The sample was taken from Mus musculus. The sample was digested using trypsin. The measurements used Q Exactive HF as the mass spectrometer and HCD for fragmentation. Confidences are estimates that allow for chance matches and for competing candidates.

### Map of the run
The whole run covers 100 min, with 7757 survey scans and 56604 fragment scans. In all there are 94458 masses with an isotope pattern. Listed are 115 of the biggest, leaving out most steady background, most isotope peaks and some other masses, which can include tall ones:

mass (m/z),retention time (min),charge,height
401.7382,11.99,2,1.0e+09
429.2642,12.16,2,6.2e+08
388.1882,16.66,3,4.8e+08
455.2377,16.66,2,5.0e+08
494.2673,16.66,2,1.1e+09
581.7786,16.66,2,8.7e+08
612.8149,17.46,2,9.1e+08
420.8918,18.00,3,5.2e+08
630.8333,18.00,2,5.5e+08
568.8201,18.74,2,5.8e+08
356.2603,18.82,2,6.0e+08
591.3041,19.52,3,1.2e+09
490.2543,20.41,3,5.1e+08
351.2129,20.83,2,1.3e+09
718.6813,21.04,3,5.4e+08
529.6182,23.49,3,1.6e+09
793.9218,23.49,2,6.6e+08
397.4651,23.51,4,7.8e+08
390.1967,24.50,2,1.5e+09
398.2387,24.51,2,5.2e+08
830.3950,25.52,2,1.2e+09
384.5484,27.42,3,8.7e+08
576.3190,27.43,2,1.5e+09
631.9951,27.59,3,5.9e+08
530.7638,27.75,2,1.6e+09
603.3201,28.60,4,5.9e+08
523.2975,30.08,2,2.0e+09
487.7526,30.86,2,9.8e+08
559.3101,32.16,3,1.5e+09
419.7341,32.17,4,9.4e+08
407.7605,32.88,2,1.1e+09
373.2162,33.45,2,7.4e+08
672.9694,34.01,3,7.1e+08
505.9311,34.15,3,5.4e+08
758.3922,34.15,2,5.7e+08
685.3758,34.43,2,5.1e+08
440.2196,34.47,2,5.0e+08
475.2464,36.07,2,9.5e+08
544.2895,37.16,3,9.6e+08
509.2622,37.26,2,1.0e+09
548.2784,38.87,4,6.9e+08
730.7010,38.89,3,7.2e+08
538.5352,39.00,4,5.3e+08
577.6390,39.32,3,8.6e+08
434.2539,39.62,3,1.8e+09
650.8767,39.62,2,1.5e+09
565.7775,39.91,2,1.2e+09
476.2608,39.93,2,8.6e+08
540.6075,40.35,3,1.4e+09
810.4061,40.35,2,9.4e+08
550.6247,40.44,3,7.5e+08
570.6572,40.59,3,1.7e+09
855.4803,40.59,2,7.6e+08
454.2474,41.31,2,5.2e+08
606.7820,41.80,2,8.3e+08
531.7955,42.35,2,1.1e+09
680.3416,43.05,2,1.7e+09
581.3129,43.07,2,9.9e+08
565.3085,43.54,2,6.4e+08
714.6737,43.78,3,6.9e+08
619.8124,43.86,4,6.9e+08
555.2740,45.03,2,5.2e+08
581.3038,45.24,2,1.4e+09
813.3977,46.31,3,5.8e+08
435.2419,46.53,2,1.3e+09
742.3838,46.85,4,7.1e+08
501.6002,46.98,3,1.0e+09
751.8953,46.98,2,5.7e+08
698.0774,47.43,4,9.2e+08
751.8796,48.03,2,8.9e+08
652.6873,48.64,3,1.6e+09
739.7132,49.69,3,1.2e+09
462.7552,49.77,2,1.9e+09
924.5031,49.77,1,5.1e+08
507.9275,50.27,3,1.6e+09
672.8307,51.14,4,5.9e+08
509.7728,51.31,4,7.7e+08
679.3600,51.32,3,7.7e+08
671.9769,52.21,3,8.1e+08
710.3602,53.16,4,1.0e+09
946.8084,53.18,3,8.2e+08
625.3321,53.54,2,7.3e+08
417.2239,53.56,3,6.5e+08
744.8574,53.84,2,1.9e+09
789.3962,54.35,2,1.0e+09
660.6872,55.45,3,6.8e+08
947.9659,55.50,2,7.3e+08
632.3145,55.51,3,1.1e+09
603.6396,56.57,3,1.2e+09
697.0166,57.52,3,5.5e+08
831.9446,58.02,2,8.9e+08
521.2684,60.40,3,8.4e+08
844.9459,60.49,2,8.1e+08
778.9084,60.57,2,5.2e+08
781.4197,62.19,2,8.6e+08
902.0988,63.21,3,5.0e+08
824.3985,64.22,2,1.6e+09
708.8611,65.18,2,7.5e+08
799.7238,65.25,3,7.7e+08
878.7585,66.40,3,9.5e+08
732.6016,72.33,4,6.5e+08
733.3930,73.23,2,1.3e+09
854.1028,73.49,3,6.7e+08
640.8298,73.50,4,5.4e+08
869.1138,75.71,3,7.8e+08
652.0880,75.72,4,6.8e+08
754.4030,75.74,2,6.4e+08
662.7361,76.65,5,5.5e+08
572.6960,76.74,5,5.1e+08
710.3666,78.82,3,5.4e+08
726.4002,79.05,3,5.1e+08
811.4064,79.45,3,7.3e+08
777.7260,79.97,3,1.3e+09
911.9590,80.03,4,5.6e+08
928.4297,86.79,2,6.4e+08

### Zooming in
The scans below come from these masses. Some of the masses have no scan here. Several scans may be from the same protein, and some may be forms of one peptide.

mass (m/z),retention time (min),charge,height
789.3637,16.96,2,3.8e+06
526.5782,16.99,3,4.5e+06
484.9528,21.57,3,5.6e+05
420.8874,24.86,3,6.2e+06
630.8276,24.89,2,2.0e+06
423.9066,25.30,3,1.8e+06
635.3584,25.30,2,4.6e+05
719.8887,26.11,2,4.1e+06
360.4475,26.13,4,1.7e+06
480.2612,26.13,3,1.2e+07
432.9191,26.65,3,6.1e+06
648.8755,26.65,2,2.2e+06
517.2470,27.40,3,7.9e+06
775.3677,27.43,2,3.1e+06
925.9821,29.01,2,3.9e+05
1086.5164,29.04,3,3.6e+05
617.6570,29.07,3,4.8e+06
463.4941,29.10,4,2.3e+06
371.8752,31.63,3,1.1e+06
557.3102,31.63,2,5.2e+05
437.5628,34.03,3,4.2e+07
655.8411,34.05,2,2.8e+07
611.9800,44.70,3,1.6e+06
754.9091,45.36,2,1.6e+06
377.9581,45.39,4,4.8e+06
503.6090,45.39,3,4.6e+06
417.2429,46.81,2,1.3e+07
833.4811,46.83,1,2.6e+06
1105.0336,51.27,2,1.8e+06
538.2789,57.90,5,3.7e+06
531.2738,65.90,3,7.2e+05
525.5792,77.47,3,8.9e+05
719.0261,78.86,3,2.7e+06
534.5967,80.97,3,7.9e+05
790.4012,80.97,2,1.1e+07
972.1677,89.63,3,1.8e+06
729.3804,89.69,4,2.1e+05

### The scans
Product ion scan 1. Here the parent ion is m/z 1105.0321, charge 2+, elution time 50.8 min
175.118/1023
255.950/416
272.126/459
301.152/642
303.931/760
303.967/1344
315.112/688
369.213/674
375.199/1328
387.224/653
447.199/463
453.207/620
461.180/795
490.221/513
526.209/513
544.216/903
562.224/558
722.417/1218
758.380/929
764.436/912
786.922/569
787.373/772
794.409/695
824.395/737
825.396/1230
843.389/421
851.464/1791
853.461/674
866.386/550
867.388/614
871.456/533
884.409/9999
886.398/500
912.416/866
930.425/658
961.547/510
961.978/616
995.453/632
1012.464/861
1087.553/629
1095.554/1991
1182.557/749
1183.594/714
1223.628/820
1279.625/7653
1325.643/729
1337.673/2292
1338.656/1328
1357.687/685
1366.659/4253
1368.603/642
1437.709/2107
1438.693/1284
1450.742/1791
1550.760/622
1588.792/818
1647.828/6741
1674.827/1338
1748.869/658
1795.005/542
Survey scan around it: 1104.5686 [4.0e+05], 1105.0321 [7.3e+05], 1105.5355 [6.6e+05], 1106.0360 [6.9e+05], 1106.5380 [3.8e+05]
Candidate: C(cam)TAGATPLASPGLQPPAEDEAR, probability 0.99
Source protein: Ryanodine receptor 1 (Ryr1, E9PZQ0)
Labelled peaks: 175.118 y1, 301.152 int TAGA, 315.112 b3-H2O, 369.213 int PLAS, 375.199 y3, 461.180 b5, 490.221 y4, 544.216 b6-H2O, 562.224 b6, 787.373 y7, 825.396 b9-H2O, 843.389 b9, 866.386 y8-H2O, 867.388 y8-NH3, 884.409 y8, 912.416 b10-H2O, 930.425 b10, 995.453 y9-NH3, 1012.464 y9, 1182.557 y11, 1279.625 y12, 1325.643 b14, 1366.659 y13, 1437.709 y14, 1550.760 y15, 1647.828 y16, 1748.869 y17

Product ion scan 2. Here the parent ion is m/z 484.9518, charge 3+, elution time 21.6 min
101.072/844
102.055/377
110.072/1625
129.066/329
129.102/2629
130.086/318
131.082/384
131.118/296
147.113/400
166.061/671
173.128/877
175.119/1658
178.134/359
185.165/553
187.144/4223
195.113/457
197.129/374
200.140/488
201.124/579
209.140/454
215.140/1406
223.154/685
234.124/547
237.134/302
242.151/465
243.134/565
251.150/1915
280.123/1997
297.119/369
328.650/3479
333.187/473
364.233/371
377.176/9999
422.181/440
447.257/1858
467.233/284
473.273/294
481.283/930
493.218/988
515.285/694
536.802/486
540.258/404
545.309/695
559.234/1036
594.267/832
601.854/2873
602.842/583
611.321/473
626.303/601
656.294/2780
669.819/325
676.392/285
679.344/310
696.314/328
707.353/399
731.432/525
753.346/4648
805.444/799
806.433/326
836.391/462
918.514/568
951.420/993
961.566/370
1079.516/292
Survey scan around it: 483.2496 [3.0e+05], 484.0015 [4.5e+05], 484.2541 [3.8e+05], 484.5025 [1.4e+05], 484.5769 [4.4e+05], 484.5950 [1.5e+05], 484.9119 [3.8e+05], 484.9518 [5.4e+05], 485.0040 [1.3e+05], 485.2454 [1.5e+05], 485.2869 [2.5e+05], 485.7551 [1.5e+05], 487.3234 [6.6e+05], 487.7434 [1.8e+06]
Candidate: LHLQPIKEYRR, probability 0.90
Source protein: Ryanodine receptor 1 (Ryr1, E9PZQ0)
Labelled peaks: 101.072 immonium Q, 102.055 immonium E, 110.072 immonium H, 175.119 y1, 223.154 a2, 251.150 b2, 364.233 b3, 447.257 y10 3+, 481.283 y7 2+, 536.802 y8-NH3 2+, 545.309 y8 2+, 601.854 y9 2+, 961.566 y7
Further peaks fit a co-eluting peptide: LSTAKDELTC(cam)SAR, charge 3, m/z 484.58; its peaks: 201.124 b2, 333.187 y3, 493.218 y4, 594.267 y5, 707.353 y6, 836.391 y7, 951.420 y8, 1079.516 y9

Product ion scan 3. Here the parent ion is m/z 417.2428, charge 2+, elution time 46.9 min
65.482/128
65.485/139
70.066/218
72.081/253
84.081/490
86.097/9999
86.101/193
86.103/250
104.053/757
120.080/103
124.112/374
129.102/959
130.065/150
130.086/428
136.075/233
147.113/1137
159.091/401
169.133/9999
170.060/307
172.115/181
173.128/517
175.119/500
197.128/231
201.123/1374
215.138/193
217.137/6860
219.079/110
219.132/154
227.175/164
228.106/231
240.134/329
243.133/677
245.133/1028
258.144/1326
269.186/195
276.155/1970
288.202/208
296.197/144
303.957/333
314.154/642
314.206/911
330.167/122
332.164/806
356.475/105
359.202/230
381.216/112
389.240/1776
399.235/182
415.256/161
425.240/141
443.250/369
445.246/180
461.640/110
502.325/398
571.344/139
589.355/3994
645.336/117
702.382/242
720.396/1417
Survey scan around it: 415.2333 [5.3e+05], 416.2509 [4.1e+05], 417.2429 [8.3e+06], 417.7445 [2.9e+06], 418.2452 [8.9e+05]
Candidate: LMSLLEK, probability 0.99
Source protein: Ryanodine receptor 1 (Ryr1, E9PZQ0)
Labelled peaks: 84.081 immonium K-NH3, 86.097 immonium L/I, 104.053 immonium M, 129.102 y1-H2O, 130.086 y1-NH3, 147.113 y1, 173.128 int SL-CO, 201.123 int SL, 215.138 int LE-CO, 217.137 a2, 219.079 int MS, 227.175 int LL, 243.133 int LE, 245.133 b2, 258.144 y2-H2O, 276.155 y2, 296.197 int SLL-H2O, 314.154 b3-H2O, 314.206 int SLL, 332.164 b3, 389.240 y3, 443.250 int SLLE, 445.246 b4, 502.325 y4, 571.344 y5-H2O, 589.355 y5, 702.382 y6-H2O, 720.396 y6

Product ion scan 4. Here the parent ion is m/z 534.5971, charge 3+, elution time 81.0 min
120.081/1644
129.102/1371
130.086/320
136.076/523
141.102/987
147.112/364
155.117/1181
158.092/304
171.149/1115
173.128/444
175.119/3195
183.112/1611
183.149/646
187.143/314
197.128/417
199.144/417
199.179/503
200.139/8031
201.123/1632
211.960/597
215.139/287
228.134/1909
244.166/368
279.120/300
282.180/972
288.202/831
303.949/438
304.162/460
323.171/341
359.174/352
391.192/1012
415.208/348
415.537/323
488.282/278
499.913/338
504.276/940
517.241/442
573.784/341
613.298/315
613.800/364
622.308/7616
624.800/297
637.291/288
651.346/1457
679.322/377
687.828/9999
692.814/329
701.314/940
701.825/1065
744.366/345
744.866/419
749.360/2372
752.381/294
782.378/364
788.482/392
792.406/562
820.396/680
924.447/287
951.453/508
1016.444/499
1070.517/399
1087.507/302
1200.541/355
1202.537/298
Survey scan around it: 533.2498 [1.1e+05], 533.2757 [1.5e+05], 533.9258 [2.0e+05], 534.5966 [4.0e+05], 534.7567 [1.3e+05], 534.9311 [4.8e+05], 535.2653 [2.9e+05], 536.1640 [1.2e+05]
Candidate: no reliable match

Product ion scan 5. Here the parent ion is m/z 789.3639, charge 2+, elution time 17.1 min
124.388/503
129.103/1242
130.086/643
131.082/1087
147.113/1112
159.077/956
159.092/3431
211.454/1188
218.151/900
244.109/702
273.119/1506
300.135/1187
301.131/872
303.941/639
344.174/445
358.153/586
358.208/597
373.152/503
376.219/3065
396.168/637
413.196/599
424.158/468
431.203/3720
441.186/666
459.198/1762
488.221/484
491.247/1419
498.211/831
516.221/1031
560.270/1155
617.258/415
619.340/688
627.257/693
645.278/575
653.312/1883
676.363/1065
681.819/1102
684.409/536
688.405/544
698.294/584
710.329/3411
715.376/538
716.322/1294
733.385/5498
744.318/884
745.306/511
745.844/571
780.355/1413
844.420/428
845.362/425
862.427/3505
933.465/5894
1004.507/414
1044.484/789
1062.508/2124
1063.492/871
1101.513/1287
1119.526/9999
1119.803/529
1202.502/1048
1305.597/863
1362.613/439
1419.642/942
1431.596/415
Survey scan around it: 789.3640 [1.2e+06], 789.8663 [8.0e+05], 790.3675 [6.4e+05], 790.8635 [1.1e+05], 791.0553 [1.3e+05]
Candidate: SAGGWGEAEGGKDGTAK, probability 0.99
Source protein: Ryanodine receptor 1 (Ryr1, E9PZQ0)
Labelled peaks: 129.103 y1-H2O, 130.086 y1-NH3, 131.082 a2, 147.113 y1, 159.077 b2, 159.092 immonium W, 218.151 y2, 244.109 int GW, 273.119 b4, 301.131 int GGW, 358.153 int GGWG, 358.208 y4-H2O, 373.152 int WGE, 376.219 y4, 431.203 a5, 441.186 b5-H2O, 459.198 b5, 491.247 y5, 498.211 b6-H2O, 516.221 b6, 560.270 y12 2+, 619.340 y6, 627.257 b7-H2O, 653.312 y13 2+, 676.363 y7, 681.819 y14 2+, 698.294 b8-H2O, 710.329 y15 2+, 715.376 y8-H2O, 733.385 y8, 745.844 y16 2+, 780.355 prec-H2O 2+, 844.420 y9-H2O, 862.427 y9, 933.465 y10, 1044.484 y11-H2O, 1062.508 y11, 1101.513 y12-H2O, 1119.526 y12, 1202.502 b13, 1305.597 y13, 1419.642 y15

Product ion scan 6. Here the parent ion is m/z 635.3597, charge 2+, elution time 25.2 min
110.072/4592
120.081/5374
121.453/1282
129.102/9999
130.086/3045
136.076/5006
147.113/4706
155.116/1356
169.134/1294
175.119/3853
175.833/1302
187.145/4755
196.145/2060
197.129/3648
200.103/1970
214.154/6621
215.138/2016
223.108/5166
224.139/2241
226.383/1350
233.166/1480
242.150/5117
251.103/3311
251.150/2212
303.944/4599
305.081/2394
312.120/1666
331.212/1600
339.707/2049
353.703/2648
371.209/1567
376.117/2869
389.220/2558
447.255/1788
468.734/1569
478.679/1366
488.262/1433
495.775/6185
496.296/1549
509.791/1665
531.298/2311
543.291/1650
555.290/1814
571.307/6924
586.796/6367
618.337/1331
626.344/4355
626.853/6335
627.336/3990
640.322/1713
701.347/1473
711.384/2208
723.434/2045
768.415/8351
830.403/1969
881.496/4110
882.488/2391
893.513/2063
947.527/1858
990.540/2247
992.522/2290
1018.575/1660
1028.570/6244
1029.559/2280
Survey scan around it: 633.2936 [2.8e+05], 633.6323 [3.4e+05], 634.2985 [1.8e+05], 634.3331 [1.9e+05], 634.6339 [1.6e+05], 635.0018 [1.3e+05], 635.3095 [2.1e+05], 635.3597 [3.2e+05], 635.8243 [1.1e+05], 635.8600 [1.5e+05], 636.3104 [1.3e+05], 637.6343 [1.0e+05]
Candidate: QIFLGGVDRHK, probability 0.99
Source protein: ADP/ATP translocase 1 (Slc25a4, P48962)
Labelled peaks: 110.072 immonium H, 120.081 immonium F, 129.102 y1-H2O, 130.086 y1-NH3, 147.113 y1, 214.154 a2, 224.139 b2-H2O, 242.150 b2, 371.209 b3-H2O, 389.220 b3, 555.290 y4, 626.344 prec-H2O 2+, 626.853 prec-NH3 2+, 711.384 y6, 768.415 y7, 881.496 y8, 1028.570 y9

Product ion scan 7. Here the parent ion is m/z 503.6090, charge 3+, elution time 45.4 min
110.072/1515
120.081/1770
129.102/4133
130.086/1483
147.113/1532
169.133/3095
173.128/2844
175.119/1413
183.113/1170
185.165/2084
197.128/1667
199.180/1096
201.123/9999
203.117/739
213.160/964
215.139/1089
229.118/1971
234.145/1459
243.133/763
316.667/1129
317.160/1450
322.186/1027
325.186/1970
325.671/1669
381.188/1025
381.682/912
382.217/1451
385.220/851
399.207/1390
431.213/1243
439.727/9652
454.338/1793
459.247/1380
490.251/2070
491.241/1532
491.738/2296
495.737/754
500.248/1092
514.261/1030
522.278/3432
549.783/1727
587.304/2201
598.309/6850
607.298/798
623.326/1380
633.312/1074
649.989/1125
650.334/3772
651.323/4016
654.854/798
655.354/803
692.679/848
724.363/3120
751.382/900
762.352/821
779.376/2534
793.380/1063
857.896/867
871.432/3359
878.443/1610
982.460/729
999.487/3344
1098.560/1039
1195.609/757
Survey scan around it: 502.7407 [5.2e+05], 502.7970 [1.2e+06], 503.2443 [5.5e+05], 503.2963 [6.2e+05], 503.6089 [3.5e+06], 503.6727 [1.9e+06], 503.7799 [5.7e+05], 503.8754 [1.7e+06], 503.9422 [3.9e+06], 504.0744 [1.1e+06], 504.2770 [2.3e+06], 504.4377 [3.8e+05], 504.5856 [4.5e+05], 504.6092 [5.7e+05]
Candidate: LSLPVQFHQHFR, probability 0.99
Source protein: Ryanodine receptor 1 (Ryr1, E9PZQ0)
Labelled peaks: 110.072 immonium H, 120.081 immonium F, 173.128 a2, 175.119 y1, 183.113 b2-H2O, 201.123 b2, 322.186 y2, 325.186 int PVQ, 399.207 y9 3+, 459.247 y3, 491.738 y7-NH3 2+, 500.248 y7 2+, 549.783 y8 2+, 587.304 y4, 598.309 y9 2+, 654.854 y10 2+, 655.354 y10 2+ M+1, 724.363 y5, 871.432 y6, 982.460 y7-NH3, 999.487 y7, 1098.560 y8, 1195.609 y9

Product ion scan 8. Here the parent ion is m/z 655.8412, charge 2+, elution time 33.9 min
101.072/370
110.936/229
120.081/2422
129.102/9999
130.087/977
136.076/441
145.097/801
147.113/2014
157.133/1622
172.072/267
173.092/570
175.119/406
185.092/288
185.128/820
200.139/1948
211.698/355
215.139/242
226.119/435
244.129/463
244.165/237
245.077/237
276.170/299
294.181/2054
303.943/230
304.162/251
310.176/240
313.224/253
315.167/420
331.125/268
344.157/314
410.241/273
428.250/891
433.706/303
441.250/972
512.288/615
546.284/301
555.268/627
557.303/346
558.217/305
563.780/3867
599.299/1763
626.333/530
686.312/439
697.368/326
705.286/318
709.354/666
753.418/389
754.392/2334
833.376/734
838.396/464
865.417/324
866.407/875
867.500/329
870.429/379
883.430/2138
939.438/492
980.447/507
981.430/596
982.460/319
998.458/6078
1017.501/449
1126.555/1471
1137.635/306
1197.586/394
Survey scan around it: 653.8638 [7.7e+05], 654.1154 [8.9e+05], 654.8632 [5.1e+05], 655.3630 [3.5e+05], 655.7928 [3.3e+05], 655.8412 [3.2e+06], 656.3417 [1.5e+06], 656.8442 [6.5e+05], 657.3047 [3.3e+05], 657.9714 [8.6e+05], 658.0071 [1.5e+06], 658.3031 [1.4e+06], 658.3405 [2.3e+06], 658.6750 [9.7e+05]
Candidate: IAKDEGANAFFK, probability 0.99
Source protein: ADP/ATP translocase 1 (Slc25a4, P48962)
Labelled peaks: 120.081 immonium F, 129.102 y1-H2O, 130.087 y1-NH3, 147.113 y1, 157.133 a2, 185.128 b2, 200.139 int AK, 244.129 int KD, 245.077 int DE, 276.170 y2-H2O, 294.181 y2, 313.224 b3, 315.167 int AKD, 410.241 b4-H2O, 428.250 b4, 433.706 y8-NH3 2+, 441.250 y3, 512.288 y4, 555.268 y10-NH3 2+, 563.780 y10 2+, 599.299 y11 2+, 626.333 y5, 697.368 y6, 754.392 y7, 865.417 y8-H2O, 866.407 y8-NH3, 870.429 b9, 883.430 y8, 980.447 y9-H2O, 981.430 y9-NH3, 998.458 y9, 1017.501 b10, 1126.555 y10, 1197.586 y11

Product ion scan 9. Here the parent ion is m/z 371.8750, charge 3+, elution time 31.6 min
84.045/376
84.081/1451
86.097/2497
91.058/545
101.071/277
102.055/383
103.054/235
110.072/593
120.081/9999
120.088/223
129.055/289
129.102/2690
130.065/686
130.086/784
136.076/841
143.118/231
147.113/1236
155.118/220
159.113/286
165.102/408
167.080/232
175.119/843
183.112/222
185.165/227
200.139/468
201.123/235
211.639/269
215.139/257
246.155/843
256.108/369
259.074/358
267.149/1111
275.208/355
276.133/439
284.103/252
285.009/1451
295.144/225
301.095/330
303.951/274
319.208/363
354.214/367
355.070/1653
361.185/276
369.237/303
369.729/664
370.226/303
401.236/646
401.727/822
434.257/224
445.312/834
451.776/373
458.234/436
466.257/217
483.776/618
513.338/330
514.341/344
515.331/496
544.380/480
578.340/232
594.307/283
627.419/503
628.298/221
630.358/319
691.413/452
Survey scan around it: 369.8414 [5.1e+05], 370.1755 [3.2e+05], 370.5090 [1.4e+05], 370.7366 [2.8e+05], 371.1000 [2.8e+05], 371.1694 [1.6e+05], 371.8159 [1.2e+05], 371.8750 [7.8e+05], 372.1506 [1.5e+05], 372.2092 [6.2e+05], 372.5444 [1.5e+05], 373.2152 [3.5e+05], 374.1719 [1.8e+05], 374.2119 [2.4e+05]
Candidate: FFQM(ox)VGLKK, probability 0.99
Source protein: Parvalbumin alpha (Pvalb, P32848)
Labelled peaks: 84.045 immonium Q-NH3, 84.081 immonium K-NH3, 86.097 immonium L/I, 101.071 immonium Q, 120.081 immonium F, 129.102 y1-H2O, 130.086 y1-NH3, 147.113 y1, 267.149 a2, 275.208 y2, 276.133 int FQ, 295.144 b2, 401.727 y7-NH3 2+, 445.312 y4, 451.776 y8-CH4SO 2+, 483.776 y8 2+, 544.380 y5, 627.419 y6-CH4SO, 691.413 y6

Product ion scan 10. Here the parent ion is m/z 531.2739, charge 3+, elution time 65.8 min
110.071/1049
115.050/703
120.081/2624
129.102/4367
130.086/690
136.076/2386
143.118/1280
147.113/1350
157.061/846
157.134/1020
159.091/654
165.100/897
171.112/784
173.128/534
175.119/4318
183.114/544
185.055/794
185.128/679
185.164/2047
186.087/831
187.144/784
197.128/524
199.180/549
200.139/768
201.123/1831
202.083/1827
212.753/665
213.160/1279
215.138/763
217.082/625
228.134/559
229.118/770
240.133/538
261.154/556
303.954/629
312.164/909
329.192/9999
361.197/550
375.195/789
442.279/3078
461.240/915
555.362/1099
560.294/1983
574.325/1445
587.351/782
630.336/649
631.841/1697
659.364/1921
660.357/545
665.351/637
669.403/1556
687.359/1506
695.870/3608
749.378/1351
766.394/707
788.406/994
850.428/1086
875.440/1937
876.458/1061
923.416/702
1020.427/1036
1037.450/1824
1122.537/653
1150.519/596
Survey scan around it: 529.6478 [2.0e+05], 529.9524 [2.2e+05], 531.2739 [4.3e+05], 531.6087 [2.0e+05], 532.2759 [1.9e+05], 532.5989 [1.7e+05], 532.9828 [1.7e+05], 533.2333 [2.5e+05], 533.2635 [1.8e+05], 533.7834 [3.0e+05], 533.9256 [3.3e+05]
Candidate: SNQDLITENLLPGR and a sodium ion in place of a proton (+21.982 Da), position not fixed by the fragments, probability 0.90
Source protein: Ryanodine receptor 1 (Ryr1, E9PZQ0)
Labelled peaks: 165.100 y3 2+, 175.119 y1, 185.055 b2-NH3, 187.144 int IT-CO, 197.128 int IT-H2O, 200.139 int NL-CO, 201.123 int DL-CO, 202.083 b2, 215.138 int IT, 228.134 int NL, 229.118 int DL, 312.164 y3-NH3, 329.192 y3, 442.279 y4, 461.240 y8 2+, 555.362 y5, 574.325 y10 2+, 631.841 y11 2+, 669.403 y6, 687.359 y12-NH3 2+, 695.870 y12 2+, 923.416 b8, 1020.427 b9-NH3, 1037.450 b9

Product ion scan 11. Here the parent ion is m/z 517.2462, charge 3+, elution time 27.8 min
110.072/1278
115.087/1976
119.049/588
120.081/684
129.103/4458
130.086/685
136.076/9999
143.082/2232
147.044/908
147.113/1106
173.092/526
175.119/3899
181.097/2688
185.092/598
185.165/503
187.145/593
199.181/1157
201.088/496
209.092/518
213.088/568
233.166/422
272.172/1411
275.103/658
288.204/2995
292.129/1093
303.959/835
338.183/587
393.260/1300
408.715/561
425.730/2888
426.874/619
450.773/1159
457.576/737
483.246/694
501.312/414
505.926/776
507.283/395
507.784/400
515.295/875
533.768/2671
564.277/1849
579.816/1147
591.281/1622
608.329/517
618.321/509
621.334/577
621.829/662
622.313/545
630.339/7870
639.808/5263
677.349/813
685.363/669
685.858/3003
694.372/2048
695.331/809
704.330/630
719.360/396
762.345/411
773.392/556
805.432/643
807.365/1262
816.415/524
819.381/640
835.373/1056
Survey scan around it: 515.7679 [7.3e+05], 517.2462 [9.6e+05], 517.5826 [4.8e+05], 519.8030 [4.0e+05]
Candidate: AAEPDTDYENLRR, probability 0.99
Source protein: Ryanodine receptor 1 (Ryr1, E9PZQ0)
Labelled peaks: 115.087 a2, 136.076 immonium Y, 143.082 b2, 175.119 y1, 425.730 y6 2+, 426.874 y10 3+, 483.246 y7 2+, 533.768 y8 2+, 591.281 y9 2+, 639.808 y10 2+, 695.331 y11-H2O 2+, 704.330 y11 2+

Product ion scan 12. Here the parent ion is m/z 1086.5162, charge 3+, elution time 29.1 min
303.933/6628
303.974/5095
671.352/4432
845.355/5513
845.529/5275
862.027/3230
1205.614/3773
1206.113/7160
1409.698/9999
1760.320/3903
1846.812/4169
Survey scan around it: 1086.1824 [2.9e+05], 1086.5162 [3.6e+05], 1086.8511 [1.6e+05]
Candidate: SAGGWGEAEGGKDGTAKEGTPGGTAQAGVEAQPAR with an M+2 precursor, probability 0.60 or anything else, probability 0.40
Source protein: Ryanodine receptor 1 (Ryr1, E9PZQ0), if the peptide is right
Labelled peaks: 671.352 y6, 845.355 b9, 1206.113 y26 2+, 1409.698 y15, 1846.812 b20

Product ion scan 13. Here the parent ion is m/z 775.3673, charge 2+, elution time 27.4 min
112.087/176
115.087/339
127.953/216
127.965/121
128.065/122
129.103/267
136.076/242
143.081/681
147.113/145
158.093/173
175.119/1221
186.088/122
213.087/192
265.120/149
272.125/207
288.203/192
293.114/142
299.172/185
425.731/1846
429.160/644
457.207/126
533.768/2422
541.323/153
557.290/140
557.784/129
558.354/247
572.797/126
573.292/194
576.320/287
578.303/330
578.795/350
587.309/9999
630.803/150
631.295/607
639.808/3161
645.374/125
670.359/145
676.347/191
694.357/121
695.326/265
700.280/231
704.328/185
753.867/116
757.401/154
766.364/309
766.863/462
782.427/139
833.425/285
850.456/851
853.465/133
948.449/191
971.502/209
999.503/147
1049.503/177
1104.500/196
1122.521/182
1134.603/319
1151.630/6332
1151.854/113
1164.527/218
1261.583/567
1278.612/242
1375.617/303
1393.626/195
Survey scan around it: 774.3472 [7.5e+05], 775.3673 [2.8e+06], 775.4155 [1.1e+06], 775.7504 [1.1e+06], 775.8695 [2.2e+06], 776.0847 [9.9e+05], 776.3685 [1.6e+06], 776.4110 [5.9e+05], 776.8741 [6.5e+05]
The same neutral mass as scan 11, in a different charge state and at about the same time. Shared peaks include that scan's b2, y1, y6 2+, y8 2+, y10 2+ and y11 2+.
Candidate: AAEPDTDYENLRR, probability 0.99
Source protein: Ryanodine receptor 1 (Ryr1, E9PZQ0)
Labelled peaks: 112.087 immonium R-NH3, 115.087 a2, 136.076 immonium Y, 143.081 b2, 158.093 y1-NH3, 175.119 y1, 213.087 int PD, 265.120 int YE-CO, 272.125 b3, 293.114 int YE, 425.731 y6 2+, 429.160 int PDTD, 533.768 y8 2+, 541.323 y4-NH3, 558.354 y4, 630.803 y10-H2O 2+, 631.295 y10-NH3 2+, 639.808 y10 2+, 670.359 y5-NH3, 695.326 y11-H2O 2+, 700.280 b7, 704.328 y11 2+, 766.364 prec-H2O 2+, 766.863 prec-H2O 2+ M+1, 833.425 y6-NH3, 850.456 y6, 948.449 y7-NH3, 1049.503 y8-NH3, 1164.527 y9-NH3, 1261.583 y10-NH3, 1278.612 y10, 1375.617 b12

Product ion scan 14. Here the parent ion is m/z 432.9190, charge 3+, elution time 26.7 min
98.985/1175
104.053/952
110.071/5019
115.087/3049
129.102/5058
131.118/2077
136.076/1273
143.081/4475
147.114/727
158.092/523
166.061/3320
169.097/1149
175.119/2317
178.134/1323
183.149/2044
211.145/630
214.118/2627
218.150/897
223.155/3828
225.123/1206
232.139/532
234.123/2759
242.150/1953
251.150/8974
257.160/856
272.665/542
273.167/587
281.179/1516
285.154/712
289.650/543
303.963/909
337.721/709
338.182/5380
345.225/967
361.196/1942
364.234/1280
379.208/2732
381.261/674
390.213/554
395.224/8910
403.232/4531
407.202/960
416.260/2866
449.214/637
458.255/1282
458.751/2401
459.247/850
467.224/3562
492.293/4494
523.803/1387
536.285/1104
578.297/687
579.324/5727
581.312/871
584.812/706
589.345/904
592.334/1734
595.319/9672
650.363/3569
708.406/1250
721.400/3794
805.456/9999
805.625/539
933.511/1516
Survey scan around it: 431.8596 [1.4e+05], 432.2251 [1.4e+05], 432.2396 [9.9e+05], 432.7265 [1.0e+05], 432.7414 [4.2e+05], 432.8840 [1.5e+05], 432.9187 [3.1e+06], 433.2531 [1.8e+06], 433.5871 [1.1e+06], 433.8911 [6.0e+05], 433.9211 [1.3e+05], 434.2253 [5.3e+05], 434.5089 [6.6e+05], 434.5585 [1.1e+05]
Compared with scan 2, the neutral mass is about 156.10 Da lighter. Recurring here: scan 2's b2, b3 and y1. Moved by the same mass, divided by the ion's charge: scan 2's y7 to 805.456 (y6 here), y7 2+ to 403.232 (y6 2+ here), y9 2+ to 523.803 (y8 2+ here), y10 3+ to 395.224 (y9 3+ here).
Candidate: LHLQPIKEYR, probability 0.99
Source protein: Ryanodine receptor 1 (Ryr1, E9PZQ0)
Labelled peaks: 110.071 immonium H, 136.076 immonium Y, 158.092 y1-NH3, 175.119 y1, 183.149 int PI-CO, 211.145 int PI, 223.155 a2, 242.150 int LQ, 251.150 b2, 289.650 y4-NH3 2+, 338.182 y2, 364.234 b3, 379.208 int HLQ, 395.224 y9 3+, 403.232 y6 2+, 449.214 y3-H2O, 458.255 y7-H2O 2+, 458.751 y7-NH3 2+, 467.224 y3, 492.293 b4, 523.803 y8 2+, 578.297 y4-NH3, 589.345 b5, 592.334 y9 2+, 595.319 y4, 708.406 y5, 805.456 y6, 933.511 y7

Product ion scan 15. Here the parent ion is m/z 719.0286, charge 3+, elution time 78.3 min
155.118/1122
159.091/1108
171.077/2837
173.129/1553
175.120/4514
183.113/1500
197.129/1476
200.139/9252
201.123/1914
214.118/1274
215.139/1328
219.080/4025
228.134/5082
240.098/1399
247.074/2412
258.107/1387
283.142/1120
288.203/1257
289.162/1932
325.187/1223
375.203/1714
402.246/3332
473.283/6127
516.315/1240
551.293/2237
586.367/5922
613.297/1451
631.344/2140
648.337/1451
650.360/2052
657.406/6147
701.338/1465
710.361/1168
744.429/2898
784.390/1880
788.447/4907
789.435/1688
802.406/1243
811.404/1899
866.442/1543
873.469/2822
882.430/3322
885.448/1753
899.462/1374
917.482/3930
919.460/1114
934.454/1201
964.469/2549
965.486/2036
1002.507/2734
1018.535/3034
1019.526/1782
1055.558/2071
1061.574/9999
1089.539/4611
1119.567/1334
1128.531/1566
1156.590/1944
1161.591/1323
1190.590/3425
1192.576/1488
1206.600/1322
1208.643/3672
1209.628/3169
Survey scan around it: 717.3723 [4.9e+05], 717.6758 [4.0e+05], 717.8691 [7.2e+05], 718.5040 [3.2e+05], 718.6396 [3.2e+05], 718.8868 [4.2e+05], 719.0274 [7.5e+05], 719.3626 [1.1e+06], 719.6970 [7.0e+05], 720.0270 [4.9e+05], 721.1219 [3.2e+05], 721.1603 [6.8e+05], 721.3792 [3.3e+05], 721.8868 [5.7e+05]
Candidate: AAASLDTATFSTTEMALALNR, probability 0.99
Source protein: Ryanodine receptor 1 (Ryr1, E9PZQ0)
Labelled peaks: 175.120 y1, 214.118 b3, 283.142 b4-H2O, 289.162 y2, 402.246 y3, 473.283 y4, 551.293 y10-H2O 2+, 586.367 y5, 657.406 y6, 701.338 b8, 784.390 b9-H2O, 788.447 y7, 802.406 b9, 899.462 y8-H2O, 917.482 y8, 919.460 y17-NH3 2+, 1018.535 y9, 1119.567 y10, 1206.600 y11

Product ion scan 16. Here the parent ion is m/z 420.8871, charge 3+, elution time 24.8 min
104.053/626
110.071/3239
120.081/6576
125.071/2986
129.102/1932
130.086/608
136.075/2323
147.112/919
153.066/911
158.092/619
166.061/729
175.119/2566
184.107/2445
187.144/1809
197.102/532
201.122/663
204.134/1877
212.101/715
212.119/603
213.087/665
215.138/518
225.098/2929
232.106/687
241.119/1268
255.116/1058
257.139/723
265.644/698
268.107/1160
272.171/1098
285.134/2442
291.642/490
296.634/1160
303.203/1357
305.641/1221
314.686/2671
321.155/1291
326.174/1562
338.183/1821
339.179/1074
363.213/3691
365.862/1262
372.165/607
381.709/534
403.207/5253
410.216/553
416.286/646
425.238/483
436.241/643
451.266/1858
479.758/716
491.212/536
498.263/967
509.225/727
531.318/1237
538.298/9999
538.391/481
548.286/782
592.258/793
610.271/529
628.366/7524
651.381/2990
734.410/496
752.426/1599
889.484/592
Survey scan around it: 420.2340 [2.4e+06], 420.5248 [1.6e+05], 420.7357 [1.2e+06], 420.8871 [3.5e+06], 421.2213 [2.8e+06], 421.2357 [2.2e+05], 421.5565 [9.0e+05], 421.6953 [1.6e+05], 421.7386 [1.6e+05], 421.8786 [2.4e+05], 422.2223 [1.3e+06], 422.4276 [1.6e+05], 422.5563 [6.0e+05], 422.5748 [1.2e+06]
Candidate: FHSHTLSLYR, probability 0.99
Source protein: Ryanodine receptor 1 (Ryr1, E9PZQ0)
Labelled peaks: 110.071 immonium H, 120.081 immonium F, 136.075 immonium Y, 158.092 y1-NH3, 175.119 y1, 187.144 int TL-CO, 197.102 int HS-CO, 201.122 int LS, 215.138 int TL, 225.098 int HS, 255.116 b4 2+, 257.139 a2, 285.134 b2, 296.634 b5-H2O 2+, 305.641 b5 2+, 321.155 y2-NH3, 338.183 y2, 372.165 b3, 436.241 y7-H2O 2+, 451.266 y3, 479.758 y8-H2O 2+, 491.212 b4-H2O, 509.225 b4, 538.298 y4, 548.286 y9-H2O 2+, 592.258 b5-H2O, 610.271 b5, 651.381 y5, 734.410 y6-H2O, 752.426 y6, 889.484 y7

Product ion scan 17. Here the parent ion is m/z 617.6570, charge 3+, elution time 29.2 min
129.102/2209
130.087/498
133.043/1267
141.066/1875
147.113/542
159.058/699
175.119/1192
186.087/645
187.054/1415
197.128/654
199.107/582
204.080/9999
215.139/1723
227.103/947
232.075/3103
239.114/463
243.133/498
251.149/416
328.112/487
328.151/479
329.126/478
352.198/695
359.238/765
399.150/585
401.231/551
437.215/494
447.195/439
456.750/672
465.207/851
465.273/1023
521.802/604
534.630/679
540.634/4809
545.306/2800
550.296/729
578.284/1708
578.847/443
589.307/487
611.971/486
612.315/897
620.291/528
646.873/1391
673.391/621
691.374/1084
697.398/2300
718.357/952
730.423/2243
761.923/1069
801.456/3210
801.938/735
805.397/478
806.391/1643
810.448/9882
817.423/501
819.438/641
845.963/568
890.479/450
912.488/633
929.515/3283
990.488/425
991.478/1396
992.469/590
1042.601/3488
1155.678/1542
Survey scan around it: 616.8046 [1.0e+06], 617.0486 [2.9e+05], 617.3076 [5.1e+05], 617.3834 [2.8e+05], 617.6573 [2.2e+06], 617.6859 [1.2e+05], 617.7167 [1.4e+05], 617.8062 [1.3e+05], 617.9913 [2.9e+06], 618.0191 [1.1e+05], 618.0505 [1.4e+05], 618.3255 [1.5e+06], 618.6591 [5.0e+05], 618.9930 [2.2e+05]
Candidate: C(cam)APETHLIQAGKGEALR, probability 0.99
Source protein: Ryanodine receptor 1 (Ryr1, E9PZQ0)
Labelled peaks: 133.043 a1, 175.119 y1, 199.107 int PE-CO, 204.080 a2, 227.103 int PE, 232.075 b2, 239.114 int TH, 251.149 int HL, 328.151 int PET, 329.126 b3, 352.198 int THL, 359.238 y3, 401.231 y8 2+, 456.750 y9-NH3 2+, 465.207 int PETH, 521.802 y10 2+, 540.634 y15 3+, 545.306 y5, 611.971 prec-NH3 3+, 646.873 y12 2+, 673.391 y6, 691.374 int PETHLI, 697.398 y13 2+, 730.423 y7, 761.923 y14 2+, 801.456 y8, 801.938 y15-NH3 2+, 810.448 y15 2+, 845.963 y16 2+, 912.488 y9-NH3, 929.515 y9, 1042.601 y10, 1155.678 y11

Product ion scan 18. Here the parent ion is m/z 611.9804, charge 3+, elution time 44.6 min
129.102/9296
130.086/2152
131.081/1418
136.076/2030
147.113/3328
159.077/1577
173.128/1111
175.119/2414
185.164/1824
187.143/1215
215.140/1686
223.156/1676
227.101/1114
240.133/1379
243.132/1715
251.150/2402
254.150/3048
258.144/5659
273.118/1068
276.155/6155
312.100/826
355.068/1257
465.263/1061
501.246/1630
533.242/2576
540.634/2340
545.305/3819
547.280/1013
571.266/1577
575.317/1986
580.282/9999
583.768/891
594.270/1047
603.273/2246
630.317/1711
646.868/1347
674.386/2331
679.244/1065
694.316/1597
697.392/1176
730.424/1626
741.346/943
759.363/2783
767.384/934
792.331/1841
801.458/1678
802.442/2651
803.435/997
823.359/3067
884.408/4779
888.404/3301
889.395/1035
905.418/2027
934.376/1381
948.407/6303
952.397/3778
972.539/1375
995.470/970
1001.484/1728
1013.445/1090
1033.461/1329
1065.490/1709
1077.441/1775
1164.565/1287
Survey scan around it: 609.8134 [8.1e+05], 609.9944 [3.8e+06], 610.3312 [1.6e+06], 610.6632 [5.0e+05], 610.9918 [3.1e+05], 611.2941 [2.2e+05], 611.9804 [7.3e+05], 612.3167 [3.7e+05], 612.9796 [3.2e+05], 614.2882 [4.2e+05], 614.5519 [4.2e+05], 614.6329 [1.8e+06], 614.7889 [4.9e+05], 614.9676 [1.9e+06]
Candidate: C(pyrocam)APETHLIQAGKGEALR, probability 0.40 or anything else, probability 0.60
Source protein: Ryanodine receptor 1 (Ryr1, E9PZQ0), if the peptide is right
Labelled peaks: 175.119 y1, 312.100 b3, 465.263 y9 2+, 540.634 y15 3+, 545.305 y5, 646.868 y12 2+, 679.244 b6, 697.392 y13 2+, 730.424 y7, 792.331 b7, 801.458 y8, 905.418 b8, 1033.461 b9

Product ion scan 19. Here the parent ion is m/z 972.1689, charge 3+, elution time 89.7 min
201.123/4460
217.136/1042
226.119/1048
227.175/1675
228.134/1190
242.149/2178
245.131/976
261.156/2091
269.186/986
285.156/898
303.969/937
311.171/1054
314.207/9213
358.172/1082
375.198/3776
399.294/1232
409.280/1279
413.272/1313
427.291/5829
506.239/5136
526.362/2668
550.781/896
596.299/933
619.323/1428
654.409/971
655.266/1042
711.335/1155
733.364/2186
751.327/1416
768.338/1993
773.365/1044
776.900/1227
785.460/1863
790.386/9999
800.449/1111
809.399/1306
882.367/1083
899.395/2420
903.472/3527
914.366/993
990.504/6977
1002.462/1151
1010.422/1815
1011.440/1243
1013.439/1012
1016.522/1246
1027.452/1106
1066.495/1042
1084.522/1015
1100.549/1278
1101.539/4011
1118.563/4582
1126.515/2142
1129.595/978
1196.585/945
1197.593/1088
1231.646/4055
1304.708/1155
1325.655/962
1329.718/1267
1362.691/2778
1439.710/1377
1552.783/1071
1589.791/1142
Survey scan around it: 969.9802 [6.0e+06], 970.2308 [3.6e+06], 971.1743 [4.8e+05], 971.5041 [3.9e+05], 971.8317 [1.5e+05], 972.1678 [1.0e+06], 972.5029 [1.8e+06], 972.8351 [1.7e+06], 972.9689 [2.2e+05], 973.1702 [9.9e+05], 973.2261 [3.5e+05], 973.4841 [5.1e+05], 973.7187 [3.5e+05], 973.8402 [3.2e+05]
Candidate: SLLIVQMGPQEENLMIQSIGNIMNNK, probability 0.99
Source protein: Ryanodine receptor 1 (Ryr1, E9PZQ0)
Labelled peaks: 201.123 b2, 217.136 int LM-CO, 226.119 int PQ, 227.175 int LL, 228.134 int VQ, 242.149 int IQ, 245.131 int LM, 261.156 y2, 285.156 int IGN, 314.207 b3, 358.172 y3-NH3, 375.198 y3, 399.294 a4, 409.280 b4-H2O, 427.291 b4, 506.239 y4, 526.362 b5, 550.781 y10-H2O 2+, 619.323 y5, 711.335 int PQEENL, 733.364 y6, 773.365 y7-NH3, 785.460 b7, 790.386 y7, 903.472 y8, 990.504 y9, 1100.549 y10-H2O, 1101.539 y10-NH3, 1118.563 y10, 1231.646 y11, 1362.691 y12, 1439.710 b13

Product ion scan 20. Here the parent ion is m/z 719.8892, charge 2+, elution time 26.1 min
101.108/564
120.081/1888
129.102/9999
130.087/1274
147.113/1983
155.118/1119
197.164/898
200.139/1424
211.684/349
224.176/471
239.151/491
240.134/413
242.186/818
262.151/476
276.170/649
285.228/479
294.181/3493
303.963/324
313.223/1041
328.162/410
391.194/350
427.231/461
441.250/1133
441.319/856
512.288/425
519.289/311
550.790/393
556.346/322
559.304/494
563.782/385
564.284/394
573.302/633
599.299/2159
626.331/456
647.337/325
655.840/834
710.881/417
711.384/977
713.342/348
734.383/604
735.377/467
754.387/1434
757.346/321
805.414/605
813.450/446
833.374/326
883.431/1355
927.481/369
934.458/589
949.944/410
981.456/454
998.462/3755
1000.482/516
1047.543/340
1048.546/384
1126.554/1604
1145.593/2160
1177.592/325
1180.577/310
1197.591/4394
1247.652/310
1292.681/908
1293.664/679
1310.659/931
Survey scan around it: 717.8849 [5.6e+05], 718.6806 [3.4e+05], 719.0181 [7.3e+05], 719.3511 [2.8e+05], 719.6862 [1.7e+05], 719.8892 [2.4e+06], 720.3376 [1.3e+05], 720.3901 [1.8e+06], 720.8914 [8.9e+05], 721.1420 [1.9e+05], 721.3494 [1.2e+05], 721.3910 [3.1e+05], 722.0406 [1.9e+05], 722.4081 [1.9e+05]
Compared with scan 8, the neutral mass is about 128.10 Da heavier. Recurring here: scan 8's y5, y7, y8, y9, y10, y10 2+, y11 and y11 2+. Shifted by that mass: that scan's b2 to 313.223 (b3 here), b3 to 441.319 (b4 here), b4 to 556.346 (b5 here), b10 to 1145.593 (b11 here).
Candidate: KIAKDEGANAFFK, probability 0.99
Source protein: ADP/ATP translocase 1 (Slc25a4, P48962)
Labelled peaks: 101.108 a1, 120.081 immonium F, 129.102 y1-H2O, 130.087 y1-NH3, 147.113 y1, 200.139 int AK, 224.176 b2-H2O, 242.186 b2, 276.170 y2-H2O, 285.228 a3, 294.181 y2, 313.223 b3, 441.250 y3, 441.319 b4, 512.288 y4, 556.346 b5, 563.782 y10 2+, 564.284 y10 2+ M+1, 573.302 b11 2+, 599.299 y11 2+, 626.331 y5, 655.840 y12 2+, 710.881 prec-H2O 2+, 754.387 y7, 813.450 b8, 883.431 y8, 998.462 y9, 1126.554 y10, 1145.593 b11, 1197.591 y11
Further peaks fit a co-eluting peptide: QKYEETQAELEASQKESR, charge 3, m/z 718.68; its peaks: 262.151 y2, 391.194 y3, 519.289 y4, 734.383 y6, 805.414 y7, 934.458 y8, 1047.543 y9

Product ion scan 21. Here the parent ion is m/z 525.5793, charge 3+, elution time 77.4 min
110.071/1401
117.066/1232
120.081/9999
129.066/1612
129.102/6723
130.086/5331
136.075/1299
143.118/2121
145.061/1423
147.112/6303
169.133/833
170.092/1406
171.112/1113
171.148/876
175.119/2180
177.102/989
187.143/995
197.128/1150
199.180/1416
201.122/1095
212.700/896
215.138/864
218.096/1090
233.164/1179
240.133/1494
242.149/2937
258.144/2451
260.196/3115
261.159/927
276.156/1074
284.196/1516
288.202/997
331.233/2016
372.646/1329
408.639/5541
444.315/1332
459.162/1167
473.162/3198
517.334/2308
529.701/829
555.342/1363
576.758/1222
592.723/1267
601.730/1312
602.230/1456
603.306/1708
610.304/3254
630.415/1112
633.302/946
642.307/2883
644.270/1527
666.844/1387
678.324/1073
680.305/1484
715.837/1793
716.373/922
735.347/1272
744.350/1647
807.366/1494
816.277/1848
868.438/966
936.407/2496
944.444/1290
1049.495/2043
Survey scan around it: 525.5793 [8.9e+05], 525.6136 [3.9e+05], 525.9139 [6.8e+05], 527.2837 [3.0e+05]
Candidate: SGFIEEDELGSILK plus a calcium ion in place of two protons (+37.947 Da), site not determined, probability 0.90
Source protein: Parvalbumin alpha (Pvalb, P32848)
Labelled peaks: 117.066 a2, 120.081 immonium F, 129.102 y1-H2O, 130.086 y1-NH3, 145.061 b2, 147.112 y1, 187.143 y3 2+, 240.133 int LGS-H2O, 258.144 int LGS, 260.196 y2, 517.334 y5, 576.758 y10-H2O 2+, 630.415 y6, 633.302 y11-H2O 2+, 642.307 y11 2+, 715.837 y12 2+, 735.347 y13-H2O 2+, 744.350 y13 2+, 816.277 b7

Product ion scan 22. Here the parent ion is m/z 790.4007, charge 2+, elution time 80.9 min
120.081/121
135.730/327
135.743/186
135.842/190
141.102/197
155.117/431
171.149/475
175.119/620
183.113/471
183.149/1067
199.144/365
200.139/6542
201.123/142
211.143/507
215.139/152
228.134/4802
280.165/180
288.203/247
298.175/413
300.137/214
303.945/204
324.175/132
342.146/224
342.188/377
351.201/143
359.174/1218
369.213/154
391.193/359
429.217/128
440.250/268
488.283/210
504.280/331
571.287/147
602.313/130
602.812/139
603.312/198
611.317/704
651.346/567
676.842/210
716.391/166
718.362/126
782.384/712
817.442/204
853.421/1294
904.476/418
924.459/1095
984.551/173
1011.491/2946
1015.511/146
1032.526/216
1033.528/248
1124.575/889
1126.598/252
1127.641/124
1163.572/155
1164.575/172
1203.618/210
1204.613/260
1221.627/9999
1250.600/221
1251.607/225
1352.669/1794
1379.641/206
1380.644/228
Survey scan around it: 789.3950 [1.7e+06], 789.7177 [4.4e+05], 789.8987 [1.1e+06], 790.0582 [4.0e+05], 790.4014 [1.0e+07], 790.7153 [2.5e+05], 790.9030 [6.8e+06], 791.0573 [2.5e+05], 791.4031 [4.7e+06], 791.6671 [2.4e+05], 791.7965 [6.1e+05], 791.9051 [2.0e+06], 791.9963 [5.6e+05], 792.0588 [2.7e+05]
Candidate: NIMPLSAAMFLSER, probability 0.99
Source protein: Ryanodine receptor 1 (Ryr1, E9PZQ0)
Labelled peaks: 120.081 immonium F, 175.119 y1, 183.113 int LS-H2O, 183.149 int PL-CO, 200.139 a2, 201.123 int LS, 211.143 int PL, 228.134 b2, 280.165 int PLS-H2O, 298.175 int PLS, 342.146 b3-NH3, 359.174 b3, 369.213 int PLSA, 391.193 y3, 429.217 int MPLS, 440.250 int PLSAA, 504.280 y4, 571.287 int PLSAAM, 602.313 y11-H2O 2+, 602.812 y11-H2O 2+ M+1, 611.317 y11 2+, 651.346 y5, 676.842 y12 2+, 782.384 y6, 853.421 y7, 924.459 y8, 1011.491 y9, 1124.575 y10, 1203.618 y11-H2O, 1204.613 y11-H2O M+1, 1221.627 y11, 1352.669 y12
Further peaks fit a co-eluting peptide: VVESMQSTLDAEIR, charge 2, m/z 789.39; its peaks: 199.144 b2, 288.203 y2, 488.283 y4, 603.312 y5, 716.391 y6, 817.442 y7, 904.476 y8, 1032.526 y9, 1163.572 y10, 1250.600 y11, 1379.641 y12

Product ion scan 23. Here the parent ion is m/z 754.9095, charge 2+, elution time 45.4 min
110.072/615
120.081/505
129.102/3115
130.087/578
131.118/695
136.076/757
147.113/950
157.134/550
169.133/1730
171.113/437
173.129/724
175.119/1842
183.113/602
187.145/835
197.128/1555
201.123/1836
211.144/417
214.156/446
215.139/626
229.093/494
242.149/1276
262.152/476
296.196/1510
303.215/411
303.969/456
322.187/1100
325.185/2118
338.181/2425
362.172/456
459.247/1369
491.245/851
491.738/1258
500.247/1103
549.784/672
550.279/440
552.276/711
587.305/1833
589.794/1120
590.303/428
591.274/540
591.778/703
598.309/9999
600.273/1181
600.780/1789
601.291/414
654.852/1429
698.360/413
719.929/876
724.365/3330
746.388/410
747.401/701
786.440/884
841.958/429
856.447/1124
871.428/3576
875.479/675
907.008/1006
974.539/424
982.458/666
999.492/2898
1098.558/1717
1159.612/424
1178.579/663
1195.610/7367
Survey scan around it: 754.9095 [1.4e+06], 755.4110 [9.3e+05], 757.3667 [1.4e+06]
Same neutral mass as scan 7, at another charge and at about the same time. Shared peaks include that scan's y6, y7, y7 2+, y8, y8 2+, y9, y9 2+ and y10 2+.
Candidate: LSLPVQFHQHFR, probability 0.99
Source protein: Ryanodine receptor 1 (Ryr1, E9PZQ0)
Labelled peaks: 110.072 immonium H, 120.081 immonium F, 169.133 int PV-CO, 173.129 a2, 175.119 y1, 183.113 b2-H2O, 197.128 int PV, 201.123 b2, 211.144 int LP, 296.196 b3-H2O, 322.187 y2, 325.185 int PVQ, 459.247 y3, 491.738 y7-NH3 2+, 500.247 y7 2+, 549.784 y8 2+, 587.305 y4, 589.794 y9-NH3 2+, 598.309 y9 2+, 654.852 y10 2+, 724.365 y5, 871.428 y6, 982.458 y7-NH3, 999.492 y7, 1098.558 y8, 1178.579 y9-NH3, 1195.610 y9

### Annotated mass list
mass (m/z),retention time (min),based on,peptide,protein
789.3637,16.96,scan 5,SAGGWGEAEGGKDGTAK,Ryr1
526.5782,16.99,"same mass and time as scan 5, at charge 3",SAGGWGEAEGGKDGTAK,Ryr1
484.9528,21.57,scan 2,LHLQPIKEYRR,Ryr1
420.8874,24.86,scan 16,FHSHTLSLYR,Ryr1
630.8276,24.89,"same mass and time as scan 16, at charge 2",FHSHTLSLYR,Ryr1
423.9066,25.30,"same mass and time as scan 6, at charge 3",QIFLGGVDRHK,Slc25a4
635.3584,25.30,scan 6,QIFLGGVDRHK,Slc25a4
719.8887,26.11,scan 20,KIAKDEGANAFFK,Slc25a4
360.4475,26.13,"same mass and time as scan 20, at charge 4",KIAKDEGANAFFK,Slc25a4
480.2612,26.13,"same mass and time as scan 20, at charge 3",KIAKDEGANAFFK,Slc25a4
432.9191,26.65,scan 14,LHLQPIKEYR,Ryr1
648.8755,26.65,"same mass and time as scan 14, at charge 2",LHLQPIKEYR,Ryr1
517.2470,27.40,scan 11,AAEPDTDYENLRR,Ryr1
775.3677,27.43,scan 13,AAEPDTDYENLRR,Ryr1
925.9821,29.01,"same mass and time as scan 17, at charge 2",C(cam)APETHLIQAGKGEALR,Ryr1
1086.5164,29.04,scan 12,SAGGWGEAEGGKDGTAKEGTPGGTAQAGVEAQPAR with an M+2 precursor (uncertain),"Ryr1, if the peptide is right"
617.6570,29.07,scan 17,C(cam)APETHLIQAGKGEALR,Ryr1
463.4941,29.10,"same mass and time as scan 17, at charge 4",C(cam)APETHLIQAGKGEALR,Ryr1
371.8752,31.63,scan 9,FFQM(ox)VGLKK,Pvalb
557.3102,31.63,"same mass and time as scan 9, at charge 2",FFQM(ox)VGLKK,Pvalb
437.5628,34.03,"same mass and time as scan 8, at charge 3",IAKDEGANAFFK,Slc25a4
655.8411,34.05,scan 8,IAKDEGANAFFK,Slc25a4
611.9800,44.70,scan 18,C(pyrocam)APETHLIQAGKGEALR (only a guess),"Ryr1, if the peptide is right"
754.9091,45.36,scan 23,LSLPVQFHQHFR,Ryr1
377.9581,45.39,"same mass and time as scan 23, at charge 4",LSLPVQFHQHFR,Ryr1
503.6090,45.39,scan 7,LSLPVQFHQHFR,Ryr1
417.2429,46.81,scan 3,LMSLLEK,Ryr1
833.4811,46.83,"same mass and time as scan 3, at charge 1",LMSLLEK,Ryr1
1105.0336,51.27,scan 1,C(cam)TAGATPLASPGLQPPAEDEAR,Ryr1
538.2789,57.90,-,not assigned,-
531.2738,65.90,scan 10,SNQDLITENLLPGR with a sodium ion in place of a proton (+21.982 Da) (unlocalised),Ryr1
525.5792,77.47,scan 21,SGFIEEDELGSILK with a calcium ion in place of two protons (+37.947 Da); the site is not settled,Pvalb
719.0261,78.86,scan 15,AAASLDTATFSTTEMALALNR,Ryr1
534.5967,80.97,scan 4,not assigned,-
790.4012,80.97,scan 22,NIMPLSAAMFLSER,Ryr1
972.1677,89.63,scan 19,SLLIVQMGPQEENLMIQSIGNIMNNK,Ryr1
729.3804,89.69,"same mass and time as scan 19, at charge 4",SLLIVQMGPQEENLMIQSIGNIMNNK,Ryr1

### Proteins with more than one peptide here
- Scans 1, 2, 3, 5, 7, 10, 11, 13, 14, 15, 16, 17, 19, 22 and 23: 13 peptides of Ryanodine receptor 1 (Ryr1, E9PZQ0). These scans cover residues 617-630, 822-832, 1292-1355, 1572-1585, 1663-1672, 2064-2070, 2165-2190, 2437-2453 and 2533-2553 of its 5035 residues. Scans 12 and 18 may belong here too.
- Scans 6, 8 and 20: 3 peptides of ADP/ATP translocase 1 (Slc25a4, P48962). These scans cover residues 97-107 and 260-272 of its 298 residues.
- Scans 9 and 21: 2 peptides of Parvalbumin alpha (Pvalb, P32848). These scans cover residues 30-38 and 56-69 of its 110 residues.